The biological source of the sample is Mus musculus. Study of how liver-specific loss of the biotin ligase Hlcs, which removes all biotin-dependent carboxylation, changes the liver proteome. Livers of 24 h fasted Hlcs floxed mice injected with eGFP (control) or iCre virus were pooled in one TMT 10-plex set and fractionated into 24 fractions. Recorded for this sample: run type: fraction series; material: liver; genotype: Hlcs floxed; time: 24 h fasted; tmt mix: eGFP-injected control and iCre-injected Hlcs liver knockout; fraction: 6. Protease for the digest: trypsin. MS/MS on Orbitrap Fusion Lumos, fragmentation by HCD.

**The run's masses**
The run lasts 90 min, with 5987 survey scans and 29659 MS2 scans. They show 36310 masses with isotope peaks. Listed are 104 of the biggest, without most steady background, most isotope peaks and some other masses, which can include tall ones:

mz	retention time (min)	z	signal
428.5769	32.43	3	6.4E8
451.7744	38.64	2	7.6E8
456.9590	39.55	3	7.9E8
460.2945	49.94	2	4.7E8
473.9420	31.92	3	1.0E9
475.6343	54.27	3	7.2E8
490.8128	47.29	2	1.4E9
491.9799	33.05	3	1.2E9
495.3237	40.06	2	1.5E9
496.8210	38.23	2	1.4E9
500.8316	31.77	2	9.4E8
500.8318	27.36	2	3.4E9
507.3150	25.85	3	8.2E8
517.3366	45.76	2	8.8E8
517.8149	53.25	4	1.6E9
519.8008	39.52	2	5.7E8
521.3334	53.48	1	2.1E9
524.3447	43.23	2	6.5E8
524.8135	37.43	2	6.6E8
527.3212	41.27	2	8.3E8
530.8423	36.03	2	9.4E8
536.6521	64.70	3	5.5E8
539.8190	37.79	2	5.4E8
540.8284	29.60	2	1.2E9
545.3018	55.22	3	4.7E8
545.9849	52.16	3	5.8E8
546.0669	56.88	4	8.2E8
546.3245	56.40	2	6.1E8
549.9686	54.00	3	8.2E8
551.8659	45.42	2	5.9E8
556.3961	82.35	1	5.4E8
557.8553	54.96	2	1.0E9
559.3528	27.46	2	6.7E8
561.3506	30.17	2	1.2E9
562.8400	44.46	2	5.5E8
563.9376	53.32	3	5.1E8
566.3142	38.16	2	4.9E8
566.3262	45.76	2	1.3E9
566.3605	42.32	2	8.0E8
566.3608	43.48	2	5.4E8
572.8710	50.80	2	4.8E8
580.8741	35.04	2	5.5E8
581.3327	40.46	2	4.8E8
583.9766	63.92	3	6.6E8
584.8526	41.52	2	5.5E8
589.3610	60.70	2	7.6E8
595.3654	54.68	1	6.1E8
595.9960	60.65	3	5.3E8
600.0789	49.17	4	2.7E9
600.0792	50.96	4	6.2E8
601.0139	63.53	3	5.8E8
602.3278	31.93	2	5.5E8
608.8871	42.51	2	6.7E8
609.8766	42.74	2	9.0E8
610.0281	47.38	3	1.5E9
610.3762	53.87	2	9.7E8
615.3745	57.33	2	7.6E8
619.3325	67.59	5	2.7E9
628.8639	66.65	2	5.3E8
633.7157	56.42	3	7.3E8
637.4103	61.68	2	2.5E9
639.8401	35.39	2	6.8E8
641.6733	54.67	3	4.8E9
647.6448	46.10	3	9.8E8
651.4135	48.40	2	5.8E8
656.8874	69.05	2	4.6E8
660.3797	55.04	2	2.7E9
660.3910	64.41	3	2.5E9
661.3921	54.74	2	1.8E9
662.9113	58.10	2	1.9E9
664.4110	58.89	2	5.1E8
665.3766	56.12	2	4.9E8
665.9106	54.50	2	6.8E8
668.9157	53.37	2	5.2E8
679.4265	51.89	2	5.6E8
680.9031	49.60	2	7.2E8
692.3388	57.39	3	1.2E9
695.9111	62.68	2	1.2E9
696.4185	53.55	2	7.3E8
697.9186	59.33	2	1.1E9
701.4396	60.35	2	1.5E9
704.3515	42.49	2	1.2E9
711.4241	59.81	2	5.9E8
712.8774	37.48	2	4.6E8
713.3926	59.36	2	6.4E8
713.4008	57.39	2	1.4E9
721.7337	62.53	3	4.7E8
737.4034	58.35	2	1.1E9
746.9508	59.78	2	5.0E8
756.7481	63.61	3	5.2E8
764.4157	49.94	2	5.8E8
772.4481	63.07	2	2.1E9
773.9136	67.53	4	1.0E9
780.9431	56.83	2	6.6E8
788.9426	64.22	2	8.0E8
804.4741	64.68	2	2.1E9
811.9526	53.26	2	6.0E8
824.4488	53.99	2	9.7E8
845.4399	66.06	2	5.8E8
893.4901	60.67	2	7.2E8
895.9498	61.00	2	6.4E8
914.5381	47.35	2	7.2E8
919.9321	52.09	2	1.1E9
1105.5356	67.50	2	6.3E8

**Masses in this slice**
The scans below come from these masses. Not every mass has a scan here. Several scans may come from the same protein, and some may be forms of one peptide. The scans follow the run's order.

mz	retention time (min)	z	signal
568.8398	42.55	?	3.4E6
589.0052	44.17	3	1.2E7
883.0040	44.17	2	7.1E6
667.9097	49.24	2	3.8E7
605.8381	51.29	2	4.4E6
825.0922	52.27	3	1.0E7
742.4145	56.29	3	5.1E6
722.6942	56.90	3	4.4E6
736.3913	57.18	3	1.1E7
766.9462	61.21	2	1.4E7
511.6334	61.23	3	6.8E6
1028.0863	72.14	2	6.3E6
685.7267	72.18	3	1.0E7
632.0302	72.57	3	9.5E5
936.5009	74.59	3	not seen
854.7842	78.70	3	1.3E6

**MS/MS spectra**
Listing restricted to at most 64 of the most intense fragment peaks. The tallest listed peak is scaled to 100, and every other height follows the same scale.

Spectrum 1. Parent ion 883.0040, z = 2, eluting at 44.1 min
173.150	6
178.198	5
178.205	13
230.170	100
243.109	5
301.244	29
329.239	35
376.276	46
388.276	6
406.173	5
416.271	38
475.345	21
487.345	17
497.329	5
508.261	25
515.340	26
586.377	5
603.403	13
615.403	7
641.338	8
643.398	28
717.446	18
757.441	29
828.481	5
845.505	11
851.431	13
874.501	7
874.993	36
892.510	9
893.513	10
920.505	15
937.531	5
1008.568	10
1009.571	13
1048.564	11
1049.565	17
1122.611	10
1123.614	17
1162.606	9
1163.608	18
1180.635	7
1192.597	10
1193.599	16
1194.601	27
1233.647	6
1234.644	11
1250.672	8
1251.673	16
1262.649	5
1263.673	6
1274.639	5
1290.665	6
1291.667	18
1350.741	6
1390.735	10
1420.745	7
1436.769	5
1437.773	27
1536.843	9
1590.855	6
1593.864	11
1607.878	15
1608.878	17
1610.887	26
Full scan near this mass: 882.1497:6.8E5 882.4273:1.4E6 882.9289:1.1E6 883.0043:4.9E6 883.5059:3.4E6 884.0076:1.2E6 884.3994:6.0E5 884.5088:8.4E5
Marked peaks:
y1	376.276
y2	475.345
y3	603.403
y4	717.446
y5	845.505
y6	1008.568
y7	1122.611
y8	1250.672
y10	1436.769
b1	329.239
b2	416.271
b3	515.340
b4	643.398
b5	757.441
b6	920.505
b7	1048.564
b8	1162.606
b9	1290.665
y3-17	586.377
y5-17	828.481
y8-17	1233.647
b3-18	497.329
a1	301.244
a2	388.276
a3	487.345
a4	615.403
a6	892.510
QN internal	243.109
QNY internal	406.173
cleaved tag	230.170
a6 iso1	893.513
Candidate sequences:
- (tmt)-VSVQNYQNQVK(tmt) | 99%
Source protein: N-fatty-acyl-amino acid synthase/hydrolase PM20D1 (Pm20d1, Q8C165)

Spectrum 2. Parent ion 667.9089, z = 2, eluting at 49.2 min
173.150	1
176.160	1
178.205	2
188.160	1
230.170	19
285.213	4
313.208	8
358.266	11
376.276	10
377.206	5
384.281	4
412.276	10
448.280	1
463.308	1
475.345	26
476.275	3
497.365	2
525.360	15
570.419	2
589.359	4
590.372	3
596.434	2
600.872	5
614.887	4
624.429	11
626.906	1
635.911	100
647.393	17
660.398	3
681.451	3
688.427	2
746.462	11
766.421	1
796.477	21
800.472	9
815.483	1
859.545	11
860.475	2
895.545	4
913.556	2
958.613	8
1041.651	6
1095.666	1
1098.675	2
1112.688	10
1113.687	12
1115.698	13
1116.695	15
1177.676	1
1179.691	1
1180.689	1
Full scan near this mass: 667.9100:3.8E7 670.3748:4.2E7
Marked peaks:
y1	376.276
y2	475.345
y3	590.372
y4	647.393
y5	746.462
y6	859.545
y7	958.613
b1	377.206
b2	476.275
b3	589.359
b4	688.427
b6	860.475
y1-18	358.266
b2-64	412.276
b3-64	525.360
b4-64	624.429
b5-64	681.451
b6-64	796.477
b7-64	895.545
a2	448.280
precursor-64^2	635.911
cleaved tag	230.170
Candidate sequences:
- (tmt)-M(ox)VLVGDVK(tmt) | 99%
Source protein: Ribose-phosphate pyrophosphokinase 1 (Prps1, Q9D7G0) (or a close relative)

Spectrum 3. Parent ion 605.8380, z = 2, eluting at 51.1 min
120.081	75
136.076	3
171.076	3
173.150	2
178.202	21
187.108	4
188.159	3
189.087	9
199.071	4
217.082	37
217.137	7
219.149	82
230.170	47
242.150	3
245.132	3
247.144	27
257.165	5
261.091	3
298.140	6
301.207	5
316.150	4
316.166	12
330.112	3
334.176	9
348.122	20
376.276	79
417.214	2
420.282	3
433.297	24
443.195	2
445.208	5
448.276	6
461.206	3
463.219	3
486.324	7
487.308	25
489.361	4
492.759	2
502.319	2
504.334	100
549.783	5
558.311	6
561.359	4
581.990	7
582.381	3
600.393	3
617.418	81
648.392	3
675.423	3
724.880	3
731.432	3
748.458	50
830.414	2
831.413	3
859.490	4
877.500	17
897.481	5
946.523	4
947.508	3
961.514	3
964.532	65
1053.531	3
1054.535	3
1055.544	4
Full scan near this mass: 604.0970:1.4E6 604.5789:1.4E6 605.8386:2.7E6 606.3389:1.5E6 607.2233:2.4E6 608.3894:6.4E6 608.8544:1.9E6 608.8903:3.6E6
Marked peaks:
y1	376.276
y2	504.334
y3	617.418
y4	748.458
y5	877.500
y6	964.532
b2	247.144
b3	334.176
b4	463.219
y2-18	486.324
y2-17	487.308
y3-17	600.393
y4-17	731.432
y5-18	859.490
y6-18	946.523
y6-17	947.508
b3-18	316.166
b4-18	445.208
a2	219.149
VS internal	187.108
SE-28 internal	189.087
SE-18 internal	199.071
SE internal	217.082
ML-28 internal	217.137
LQ internal	242.150
ML internal	245.132
EM internal	261.091
VSE-18 internal	298.140
VSE internal	316.150
SEM-18 internal	330.112
SEM internal	348.122
SEML internal	461.206
F immonium	120.081
cleaved tag	230.170
Candidate sequences:
- FVSEMLQK(tmt) | 99%
Source protein: Guanine deaminase (Gda, Q9R111)

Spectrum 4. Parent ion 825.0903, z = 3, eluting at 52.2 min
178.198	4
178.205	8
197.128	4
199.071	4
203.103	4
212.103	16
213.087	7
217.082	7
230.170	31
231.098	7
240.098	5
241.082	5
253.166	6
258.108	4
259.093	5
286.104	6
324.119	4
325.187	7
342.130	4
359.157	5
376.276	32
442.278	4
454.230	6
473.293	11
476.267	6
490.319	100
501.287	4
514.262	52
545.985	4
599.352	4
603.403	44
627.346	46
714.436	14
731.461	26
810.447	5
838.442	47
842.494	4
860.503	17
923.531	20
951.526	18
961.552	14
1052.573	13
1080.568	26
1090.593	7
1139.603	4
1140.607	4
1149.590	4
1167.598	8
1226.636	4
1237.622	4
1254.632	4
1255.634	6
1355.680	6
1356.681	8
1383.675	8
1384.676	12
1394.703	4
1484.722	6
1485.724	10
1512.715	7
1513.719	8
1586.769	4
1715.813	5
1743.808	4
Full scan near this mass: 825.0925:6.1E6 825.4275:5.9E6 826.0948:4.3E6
Marked peaks:
y1	376.276
y2	490.319
y3	603.403
y4	731.461
y5	860.503
y6	961.552
y7	1090.593
b4	514.262
b5	627.346
b7	838.442
b8	951.526
b8^2	476.267
b9	1080.568
b10	1167.598
b11	1254.632
b12	1383.675
b13	1512.715
y2-17	473.293
y4-17	714.436
y5-18	842.494
b2-17	253.166
b10-18	1149.590
a5	599.352
a7	810.447
a8	923.531
a9	1052.573
a10	1139.603
a11	1226.636
a12	1355.680
a13	1484.722
ES-18 internal	199.071
ET-28 internal	203.103
PN internal	212.103
ET-18 internal	213.087
ES internal	217.082
ET internal	231.098
EQ-18 internal	240.098
EE-18 internal	241.082
EQ internal	258.108
EE internal	259.093
LPN internal	325.187
TEQ internal	359.157
PNLE internal	454.230
cleaved tag	230.170
a10 iso1	1140.607
b11 iso1	1255.634
a12 iso1	1356.681
b12 iso1	1384.676
a13 iso1	1485.724
b13 iso1	1513.719
Candidate sequences:
- IREDLPNLESSEETEQINK(tmt) | 99%
Source protein: Vacuolar protein sorting-associated protein 35 (Vps35, Q9EQH3)

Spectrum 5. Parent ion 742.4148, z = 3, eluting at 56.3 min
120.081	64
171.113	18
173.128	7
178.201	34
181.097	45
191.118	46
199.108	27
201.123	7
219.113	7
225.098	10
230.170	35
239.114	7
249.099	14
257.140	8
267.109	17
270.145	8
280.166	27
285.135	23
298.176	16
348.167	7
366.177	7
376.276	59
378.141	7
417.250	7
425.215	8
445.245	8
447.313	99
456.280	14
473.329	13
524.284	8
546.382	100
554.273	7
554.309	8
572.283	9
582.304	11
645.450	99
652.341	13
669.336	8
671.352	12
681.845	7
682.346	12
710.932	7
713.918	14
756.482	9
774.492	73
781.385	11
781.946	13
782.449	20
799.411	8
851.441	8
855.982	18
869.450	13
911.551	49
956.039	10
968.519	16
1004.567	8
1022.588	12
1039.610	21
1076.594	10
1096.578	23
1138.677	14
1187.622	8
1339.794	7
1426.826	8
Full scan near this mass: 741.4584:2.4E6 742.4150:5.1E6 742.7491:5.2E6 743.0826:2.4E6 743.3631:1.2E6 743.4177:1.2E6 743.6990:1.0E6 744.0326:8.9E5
Marked peaks:
y1	376.276
y2	447.313
y3	546.382
y4	645.450
y5	774.492
y6	911.551
y6^2	456.280
y7	1039.610
y8	1138.677
y12^2	781.946
b2	219.113
y5-18	756.482
y7-17	1022.588
a2	191.118
VA internal	171.113
TV-28 internal	173.128
PT-18 internal	181.097
PT internal	199.108
TV internal	201.123
HS internal	225.098
HE-28 internal	239.114
HE-18 internal	249.099
FH-28 internal	257.140
HE internal	267.109
PTV-18 internal	280.166
FH internal	285.135
PTV internal	298.176
HEV-18 internal	348.167
HEV internal	366.177
HSSL internal	425.215
FPTV internal	445.245
PTVFH internal	582.304
PTVFHS internal	669.336
F immonium	120.081
cleaved tag	230.170
y12^2 iso1	782.449
Candidate sequences:
- AFPTVFHSSLVQHEVVAK(tmt) | 99%
Source protein: N-fatty-acyl-amino acid synthase/hydrolase PM20D1 (Pm20d1, Q8C165)

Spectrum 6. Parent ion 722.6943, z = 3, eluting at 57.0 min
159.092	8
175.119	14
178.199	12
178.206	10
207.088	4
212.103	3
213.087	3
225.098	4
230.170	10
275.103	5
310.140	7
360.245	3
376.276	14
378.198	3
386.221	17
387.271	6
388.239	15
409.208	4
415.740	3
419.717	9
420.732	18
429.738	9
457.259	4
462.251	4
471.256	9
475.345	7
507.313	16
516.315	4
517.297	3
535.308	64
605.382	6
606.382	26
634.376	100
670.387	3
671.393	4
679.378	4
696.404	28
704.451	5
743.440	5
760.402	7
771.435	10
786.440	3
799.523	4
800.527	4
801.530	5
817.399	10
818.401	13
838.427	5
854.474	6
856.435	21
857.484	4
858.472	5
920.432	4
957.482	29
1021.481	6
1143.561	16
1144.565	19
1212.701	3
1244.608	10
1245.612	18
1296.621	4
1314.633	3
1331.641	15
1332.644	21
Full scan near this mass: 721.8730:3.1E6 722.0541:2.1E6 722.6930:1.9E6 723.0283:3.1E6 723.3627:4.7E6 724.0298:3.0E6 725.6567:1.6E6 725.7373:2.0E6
Marked peaks:
y1	175.119
y3	387.271
y4	516.315
y6	760.402
y7	920.432
y8	1021.481
b2	388.239
b3	535.308
b4	634.376
b5	771.435
b5^2	386.221
b6	858.472
b6^2	429.738
y6-64	696.404
y7-64	856.435
y8-64	957.482
y9-64	1143.561
y10-64	1244.608
y11-64	1331.641
b3-18	517.297
b6-18^2	420.732
b7-18^2	471.256
a2	360.245
a3	507.313
a4	606.382
a5	743.440
HS-18 internal	207.088
HS internal	225.098
W immonium	159.092
cleaved tag	230.170
y9-64 iso1	1144.565
y11-64 iso1	1332.644
Candidate sequences:
- (tmt)-GTFVHSTWTC(cam)PM(ox)EVLR | 99%
Source protein: Guanine deaminase (Gda, Q9R111)

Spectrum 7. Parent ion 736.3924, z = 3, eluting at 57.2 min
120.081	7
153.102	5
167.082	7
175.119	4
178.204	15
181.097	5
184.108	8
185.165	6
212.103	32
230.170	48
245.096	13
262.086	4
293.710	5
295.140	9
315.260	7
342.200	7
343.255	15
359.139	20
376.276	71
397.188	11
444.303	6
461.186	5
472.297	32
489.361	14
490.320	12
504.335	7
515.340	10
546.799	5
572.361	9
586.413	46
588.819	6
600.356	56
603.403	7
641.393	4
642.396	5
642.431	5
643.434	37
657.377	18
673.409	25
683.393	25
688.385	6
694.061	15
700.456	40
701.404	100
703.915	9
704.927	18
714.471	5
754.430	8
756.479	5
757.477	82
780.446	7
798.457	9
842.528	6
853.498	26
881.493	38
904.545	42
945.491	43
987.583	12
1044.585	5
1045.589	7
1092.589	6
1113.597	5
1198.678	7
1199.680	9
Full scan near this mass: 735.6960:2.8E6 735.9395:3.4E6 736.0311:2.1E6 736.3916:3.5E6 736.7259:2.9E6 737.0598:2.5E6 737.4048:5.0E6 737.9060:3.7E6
Marked peaks:
y1	376.276
y2	489.361
y3	586.413
y3^2	293.710
y4	643.434
y5	700.456
y6	757.477
y7	904.545
b1	343.255
b2	472.297
b3	600.356
b4	701.404
b5	798.457
b6	945.491
y8-64	987.583
y10-64	1198.678
b4-18	683.393
b5-18	780.446
b6-64	881.493
b8-64	1092.589
a1	315.260
a2	444.303
a3	572.361
a4	673.409
PN-28 internal	184.108
PN internal	212.103
PM(ox) internal	245.096
NM(ox) internal	262.086
M(ox)PN internal	359.139
F immonium	120.081
cleaved tag	230.170
y10-64 iso1	1199.680
Candidate sequences:
- (tmt)-LEQTPM(ox)PNM(ox)FGGGPLK(tmt) | 99%
Source protein: N-fatty-acyl-amino acid synthase/hydrolase PM20D1 (Pm20d1, Q8C165)

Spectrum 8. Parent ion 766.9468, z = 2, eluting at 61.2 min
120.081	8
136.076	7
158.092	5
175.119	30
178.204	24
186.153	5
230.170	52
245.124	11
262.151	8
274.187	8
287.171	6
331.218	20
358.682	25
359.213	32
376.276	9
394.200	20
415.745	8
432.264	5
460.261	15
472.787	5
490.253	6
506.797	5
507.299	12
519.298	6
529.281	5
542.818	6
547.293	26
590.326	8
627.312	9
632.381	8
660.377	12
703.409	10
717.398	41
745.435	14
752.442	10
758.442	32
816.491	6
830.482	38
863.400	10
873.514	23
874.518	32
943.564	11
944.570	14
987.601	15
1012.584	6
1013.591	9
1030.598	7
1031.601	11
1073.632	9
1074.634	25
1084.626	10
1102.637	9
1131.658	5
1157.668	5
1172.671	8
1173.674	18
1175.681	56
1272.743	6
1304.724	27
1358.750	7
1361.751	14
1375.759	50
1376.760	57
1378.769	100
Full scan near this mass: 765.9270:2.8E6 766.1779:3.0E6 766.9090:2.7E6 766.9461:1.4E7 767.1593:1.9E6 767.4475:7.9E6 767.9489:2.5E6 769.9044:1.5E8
Marked peaks:
y1	175.119
y2	262.151
y6	590.326
y7	703.409
y8	816.491
y9	873.514
y11	1073.632
b1	359.213
b2	460.261
b3	547.293
b4	660.377
b5	717.398
b6	830.482
b7	943.564
b8	1030.598
b10	1172.671
y1-17	158.092
y2-17	245.124
b3-18	529.281
b8-18	1012.584
a1	331.218
a3	519.298
a4	632.381
cleaved tag	230.170
Candidate sequences:
- (tmt)-ETSIGILSAAVSR | 99%
Source protein: N-fatty-acyl-amino acid synthase/hydrolase PM20D1 (Pm20d1, Q8C165)

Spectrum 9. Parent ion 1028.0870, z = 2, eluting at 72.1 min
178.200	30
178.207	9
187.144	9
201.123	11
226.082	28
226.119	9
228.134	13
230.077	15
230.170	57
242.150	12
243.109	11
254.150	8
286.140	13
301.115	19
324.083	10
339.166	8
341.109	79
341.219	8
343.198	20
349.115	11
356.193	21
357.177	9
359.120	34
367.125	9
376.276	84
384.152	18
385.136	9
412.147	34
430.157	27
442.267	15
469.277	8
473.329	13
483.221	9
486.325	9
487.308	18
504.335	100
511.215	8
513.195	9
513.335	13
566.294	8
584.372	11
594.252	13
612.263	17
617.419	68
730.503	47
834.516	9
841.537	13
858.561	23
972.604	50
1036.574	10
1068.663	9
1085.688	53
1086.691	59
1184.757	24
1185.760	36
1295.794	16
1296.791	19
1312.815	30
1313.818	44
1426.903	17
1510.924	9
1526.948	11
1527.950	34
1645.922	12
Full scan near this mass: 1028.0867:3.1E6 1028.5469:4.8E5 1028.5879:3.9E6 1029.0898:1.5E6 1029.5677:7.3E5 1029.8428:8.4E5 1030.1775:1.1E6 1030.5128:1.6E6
Marked peaks:
y1	376.276
y2	504.335
y3	617.419
y4	730.503
y5	858.561
y6	972.604
y7	1085.688
y8	1184.757
y9	1312.815
y11	1526.948
b3	359.120
b4	430.157
y2-18	486.325
y2-17	487.308
y5-17	841.537
y7-17	1068.663
y8-17^2	584.372
y9-17	1295.794
b2-18	226.082
b3-18	341.109
b4-18	412.147
b5-18	511.215
b6-18	612.263
VT internal	201.123
QV internal	228.134
ND internal	230.077
IQ internal	242.150
NQ internal	243.109
DAV internal	286.140
NDA internal	301.115
IQV internal	341.219
TIQ internal	343.198
LNQ internal	356.193
VTIQ internal	442.267
LNQL internal	469.277
cleaved tag	230.170
y7 iso1	1086.691
y9-17 iso1	1296.791
y9 iso1	1313.818
Candidate sequences:
- ENDAVTIQVLNQLIQK(tmt) | 99%
Source protein: Vacuolar protein sorting-associated protein 35 (Vps35, Q9EQH3)

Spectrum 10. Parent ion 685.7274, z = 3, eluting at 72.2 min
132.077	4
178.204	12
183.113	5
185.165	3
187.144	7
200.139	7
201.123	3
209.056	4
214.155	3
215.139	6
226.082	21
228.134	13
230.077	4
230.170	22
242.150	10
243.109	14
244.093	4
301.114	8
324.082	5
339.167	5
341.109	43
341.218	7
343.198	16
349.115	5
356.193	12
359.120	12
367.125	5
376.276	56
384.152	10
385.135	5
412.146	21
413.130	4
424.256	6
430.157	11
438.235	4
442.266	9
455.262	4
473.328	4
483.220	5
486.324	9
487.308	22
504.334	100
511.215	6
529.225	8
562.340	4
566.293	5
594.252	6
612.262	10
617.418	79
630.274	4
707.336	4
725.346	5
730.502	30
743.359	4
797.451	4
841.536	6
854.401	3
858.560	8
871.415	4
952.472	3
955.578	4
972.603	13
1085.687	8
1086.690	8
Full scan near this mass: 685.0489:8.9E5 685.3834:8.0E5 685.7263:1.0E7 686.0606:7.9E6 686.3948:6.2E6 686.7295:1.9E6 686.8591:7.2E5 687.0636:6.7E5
Same neutral mass as scan 9, in a different charge state and at about the same time. Shared peaks include that scan's b4, y1, y2, y3, y4, y5, y6 and y7.
Marked peaks:
y1	376.276
y2	504.334
y3	617.418
y4	730.502
y5	858.560
y6	972.603
y7	1085.687
b2	244.093
b3	359.120
b4	430.157
b5	529.225
b6	630.274
b7	743.359
b8	871.415
y2-18	486.324
y2-17	487.308
y5-17	841.536
y6-17	955.578
b2-18	226.082
b3-18	341.109
b4-18	412.146
b4-17	413.130
b5-18	511.215
b6-18	612.262
b7-18	725.346
b9-18	952.472
VT-18 internal	183.113
TI-28 internal	187.144
QV-28 internal	200.139
VT internal	201.123
IQ-28 internal	214.155
TI internal	215.139
QV internal	228.134
ND internal	230.077
IQ internal	242.150
NQ internal	243.109
NDA internal	301.114
IQV internal	341.218
TIQ internal	343.198
LNQ internal	356.193
VTIQ internal	442.266
QVLN internal	455.262
cleaved tag	230.170
y7 iso1	1086.690
Candidate sequences:
- ENDAVTIQVLNQLIQK(tmt) | 99%
Source protein: Vacuolar protein sorting-associated protein 35 (Vps35, Q9EQH3)

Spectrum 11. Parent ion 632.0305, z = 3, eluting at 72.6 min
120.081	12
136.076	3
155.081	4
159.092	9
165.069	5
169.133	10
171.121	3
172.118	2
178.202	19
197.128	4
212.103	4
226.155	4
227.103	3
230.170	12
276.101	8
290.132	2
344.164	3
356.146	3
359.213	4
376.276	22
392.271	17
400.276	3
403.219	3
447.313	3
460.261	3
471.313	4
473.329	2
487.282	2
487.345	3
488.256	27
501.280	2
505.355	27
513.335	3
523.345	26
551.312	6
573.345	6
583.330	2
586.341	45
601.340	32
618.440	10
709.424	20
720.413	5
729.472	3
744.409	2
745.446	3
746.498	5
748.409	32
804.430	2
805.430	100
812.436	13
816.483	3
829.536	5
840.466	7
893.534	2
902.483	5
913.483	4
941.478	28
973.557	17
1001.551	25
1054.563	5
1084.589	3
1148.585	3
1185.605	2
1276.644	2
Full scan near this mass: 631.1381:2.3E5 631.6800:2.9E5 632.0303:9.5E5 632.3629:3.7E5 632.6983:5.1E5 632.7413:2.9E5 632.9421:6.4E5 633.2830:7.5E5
Marked peaks: none made
Candidate sequences: not identified

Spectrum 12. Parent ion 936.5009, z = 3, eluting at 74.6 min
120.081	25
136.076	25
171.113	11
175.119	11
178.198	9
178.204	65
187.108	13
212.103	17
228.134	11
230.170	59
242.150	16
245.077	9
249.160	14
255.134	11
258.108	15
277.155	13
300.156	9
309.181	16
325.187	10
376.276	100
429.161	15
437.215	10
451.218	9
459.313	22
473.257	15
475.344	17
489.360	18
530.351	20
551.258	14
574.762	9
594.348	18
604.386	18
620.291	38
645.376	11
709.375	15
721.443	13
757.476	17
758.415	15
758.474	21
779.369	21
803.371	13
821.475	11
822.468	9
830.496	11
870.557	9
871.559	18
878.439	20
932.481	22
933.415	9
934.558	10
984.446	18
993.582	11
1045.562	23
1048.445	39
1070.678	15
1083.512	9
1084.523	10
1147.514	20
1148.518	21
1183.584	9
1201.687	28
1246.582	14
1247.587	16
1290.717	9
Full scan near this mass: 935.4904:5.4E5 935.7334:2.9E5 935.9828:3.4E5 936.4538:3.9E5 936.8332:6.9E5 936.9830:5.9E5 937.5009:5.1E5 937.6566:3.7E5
Marked peaks:
y1	376.276
y3	594.348
y5	821.475
y6	934.558
b2	473.257
b3	620.291
b6	933.415
b7	1048.445
b8	1147.514
b9	1246.582
y2-64	459.313
y3-64	530.351
y5-64	757.476
y6-64	870.557
y8-64	1070.678
b7-64	984.446
b8-64	1083.512
PSED internal	429.161
cleaved tag	230.170
b8-64 iso1	1084.523
b8 iso1	1148.518
b9 iso1	1247.587
Candidate sequences:
- (tmt)-QDM(ox)PSEDVVSLQVSLINLAM(ox)K(tmt) | 99%
Source protein: Vacuolar protein sorting-associated protein 35 (Vps35, Q9EQH3)

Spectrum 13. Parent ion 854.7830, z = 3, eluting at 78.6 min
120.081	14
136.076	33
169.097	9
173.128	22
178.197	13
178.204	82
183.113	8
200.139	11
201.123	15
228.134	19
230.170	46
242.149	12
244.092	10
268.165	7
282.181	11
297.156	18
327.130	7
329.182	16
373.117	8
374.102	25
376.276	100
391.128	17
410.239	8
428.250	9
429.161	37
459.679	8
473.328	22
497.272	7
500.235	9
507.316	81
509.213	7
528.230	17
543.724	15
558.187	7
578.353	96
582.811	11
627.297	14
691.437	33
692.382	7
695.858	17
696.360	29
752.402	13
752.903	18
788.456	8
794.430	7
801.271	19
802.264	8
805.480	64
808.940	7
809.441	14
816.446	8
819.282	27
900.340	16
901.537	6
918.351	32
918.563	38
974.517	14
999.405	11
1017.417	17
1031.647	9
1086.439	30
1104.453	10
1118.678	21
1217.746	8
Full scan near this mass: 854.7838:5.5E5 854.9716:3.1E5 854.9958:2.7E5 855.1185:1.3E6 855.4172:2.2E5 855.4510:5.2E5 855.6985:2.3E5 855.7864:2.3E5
Marked peaks:
y1	376.276
y2	507.316
y3	578.353
y4	691.437
y5	805.480
y6	918.563
y7	1031.647
y8	1118.678
y9	1217.746
b2	244.092
b3	391.128
b7	819.282
b8	918.351
b9	1017.417
b10	1104.453
y5-17	788.456
y6-17	901.537
b3-64	327.130
b3-18	373.117
b3-17	374.102
b5-17	558.187
b7-18	801.271
b8-18	900.340
b9-18	999.405
b10-18	1086.439
SL-28 internal	173.128
SL-18 internal	183.113
QV-28 internal	200.139
SL internal	201.123
QV internal	228.134
LQ internal	242.149
SLQ internal	329.182
VSLQ internal	428.250
PSED internal	429.161
PSEDV internal	528.230
PSEDVV internal	627.297
cleaved tag	230.170
Candidate sequences:
- QDM(ox)PSEDVVSLQVSLINLAMK(tmt) | 99%
Source protein: Vacuolar protein sorting-associated protein 35 (Vps35, Q9EQH3)

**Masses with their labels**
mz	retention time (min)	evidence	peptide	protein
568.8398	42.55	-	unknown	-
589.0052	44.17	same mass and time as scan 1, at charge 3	(tmt)-VSVQNYQNQVK(tmt)	Pm20d1
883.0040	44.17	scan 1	(tmt)-VSVQNYQNQVK(tmt)	Pm20d1
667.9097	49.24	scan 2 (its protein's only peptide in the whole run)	(tmt)-M(ox)VLVGDVK(tmt)	Prps1 (or a close relative) (rests on one peptide)
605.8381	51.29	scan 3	FVSEMLQK(tmt)	Gda
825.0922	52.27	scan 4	IREDLPNLESSEETEQINK(tmt)	Vps35
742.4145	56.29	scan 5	AFPTVFHSSLVQHEVVAK(tmt)	Pm20d1
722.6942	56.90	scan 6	(tmt)-GTFVHSTWTC(cam)PM(ox)EVLR	Gda
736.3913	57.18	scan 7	(tmt)-LEQTPM(ox)PNM(ox)FGGGPLK(tmt)	Pm20d1
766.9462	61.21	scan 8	(tmt)-ETSIGILSAAVSR	Pm20d1
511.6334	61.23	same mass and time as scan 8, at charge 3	(tmt)-ETSIGILSAAVSR	Pm20d1
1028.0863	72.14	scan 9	ENDAVTIQVLNQLIQK(tmt)	Vps35
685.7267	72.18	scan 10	ENDAVTIQVLNQLIQK(tmt)	Vps35
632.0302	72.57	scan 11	unknown	-
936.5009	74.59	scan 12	(tmt)-QDM(ox)PSEDVVSLQVSLINLAM(ox)K(tmt)	Vps35
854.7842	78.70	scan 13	QDM(ox)PSEDVVSLQVSLINLAMK(tmt)	Vps35

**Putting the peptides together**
- Scans 1, 5, 7 and 8: 4 peptides of N-fatty-acyl-amino acid synthase/hydrolase PM20D1 (Pm20d1, Q8C165). These scans cover residues 86-103, 265-293 and 471-481 of its 503 residues.
- Scans 3 and 6: 2 peptides of Guanine deaminase (Gda, Q9R111). These scans cover residues 15-30 and 194-201 of its 454 residues.
- Scans 4, 9, 10, 12 and 13: 3 peptides of Vacuolar protein sorting-associated protein 35 (Vps35, Q9EQH3). These scans cover residues 340-360 and 734-768 of its 796 residues.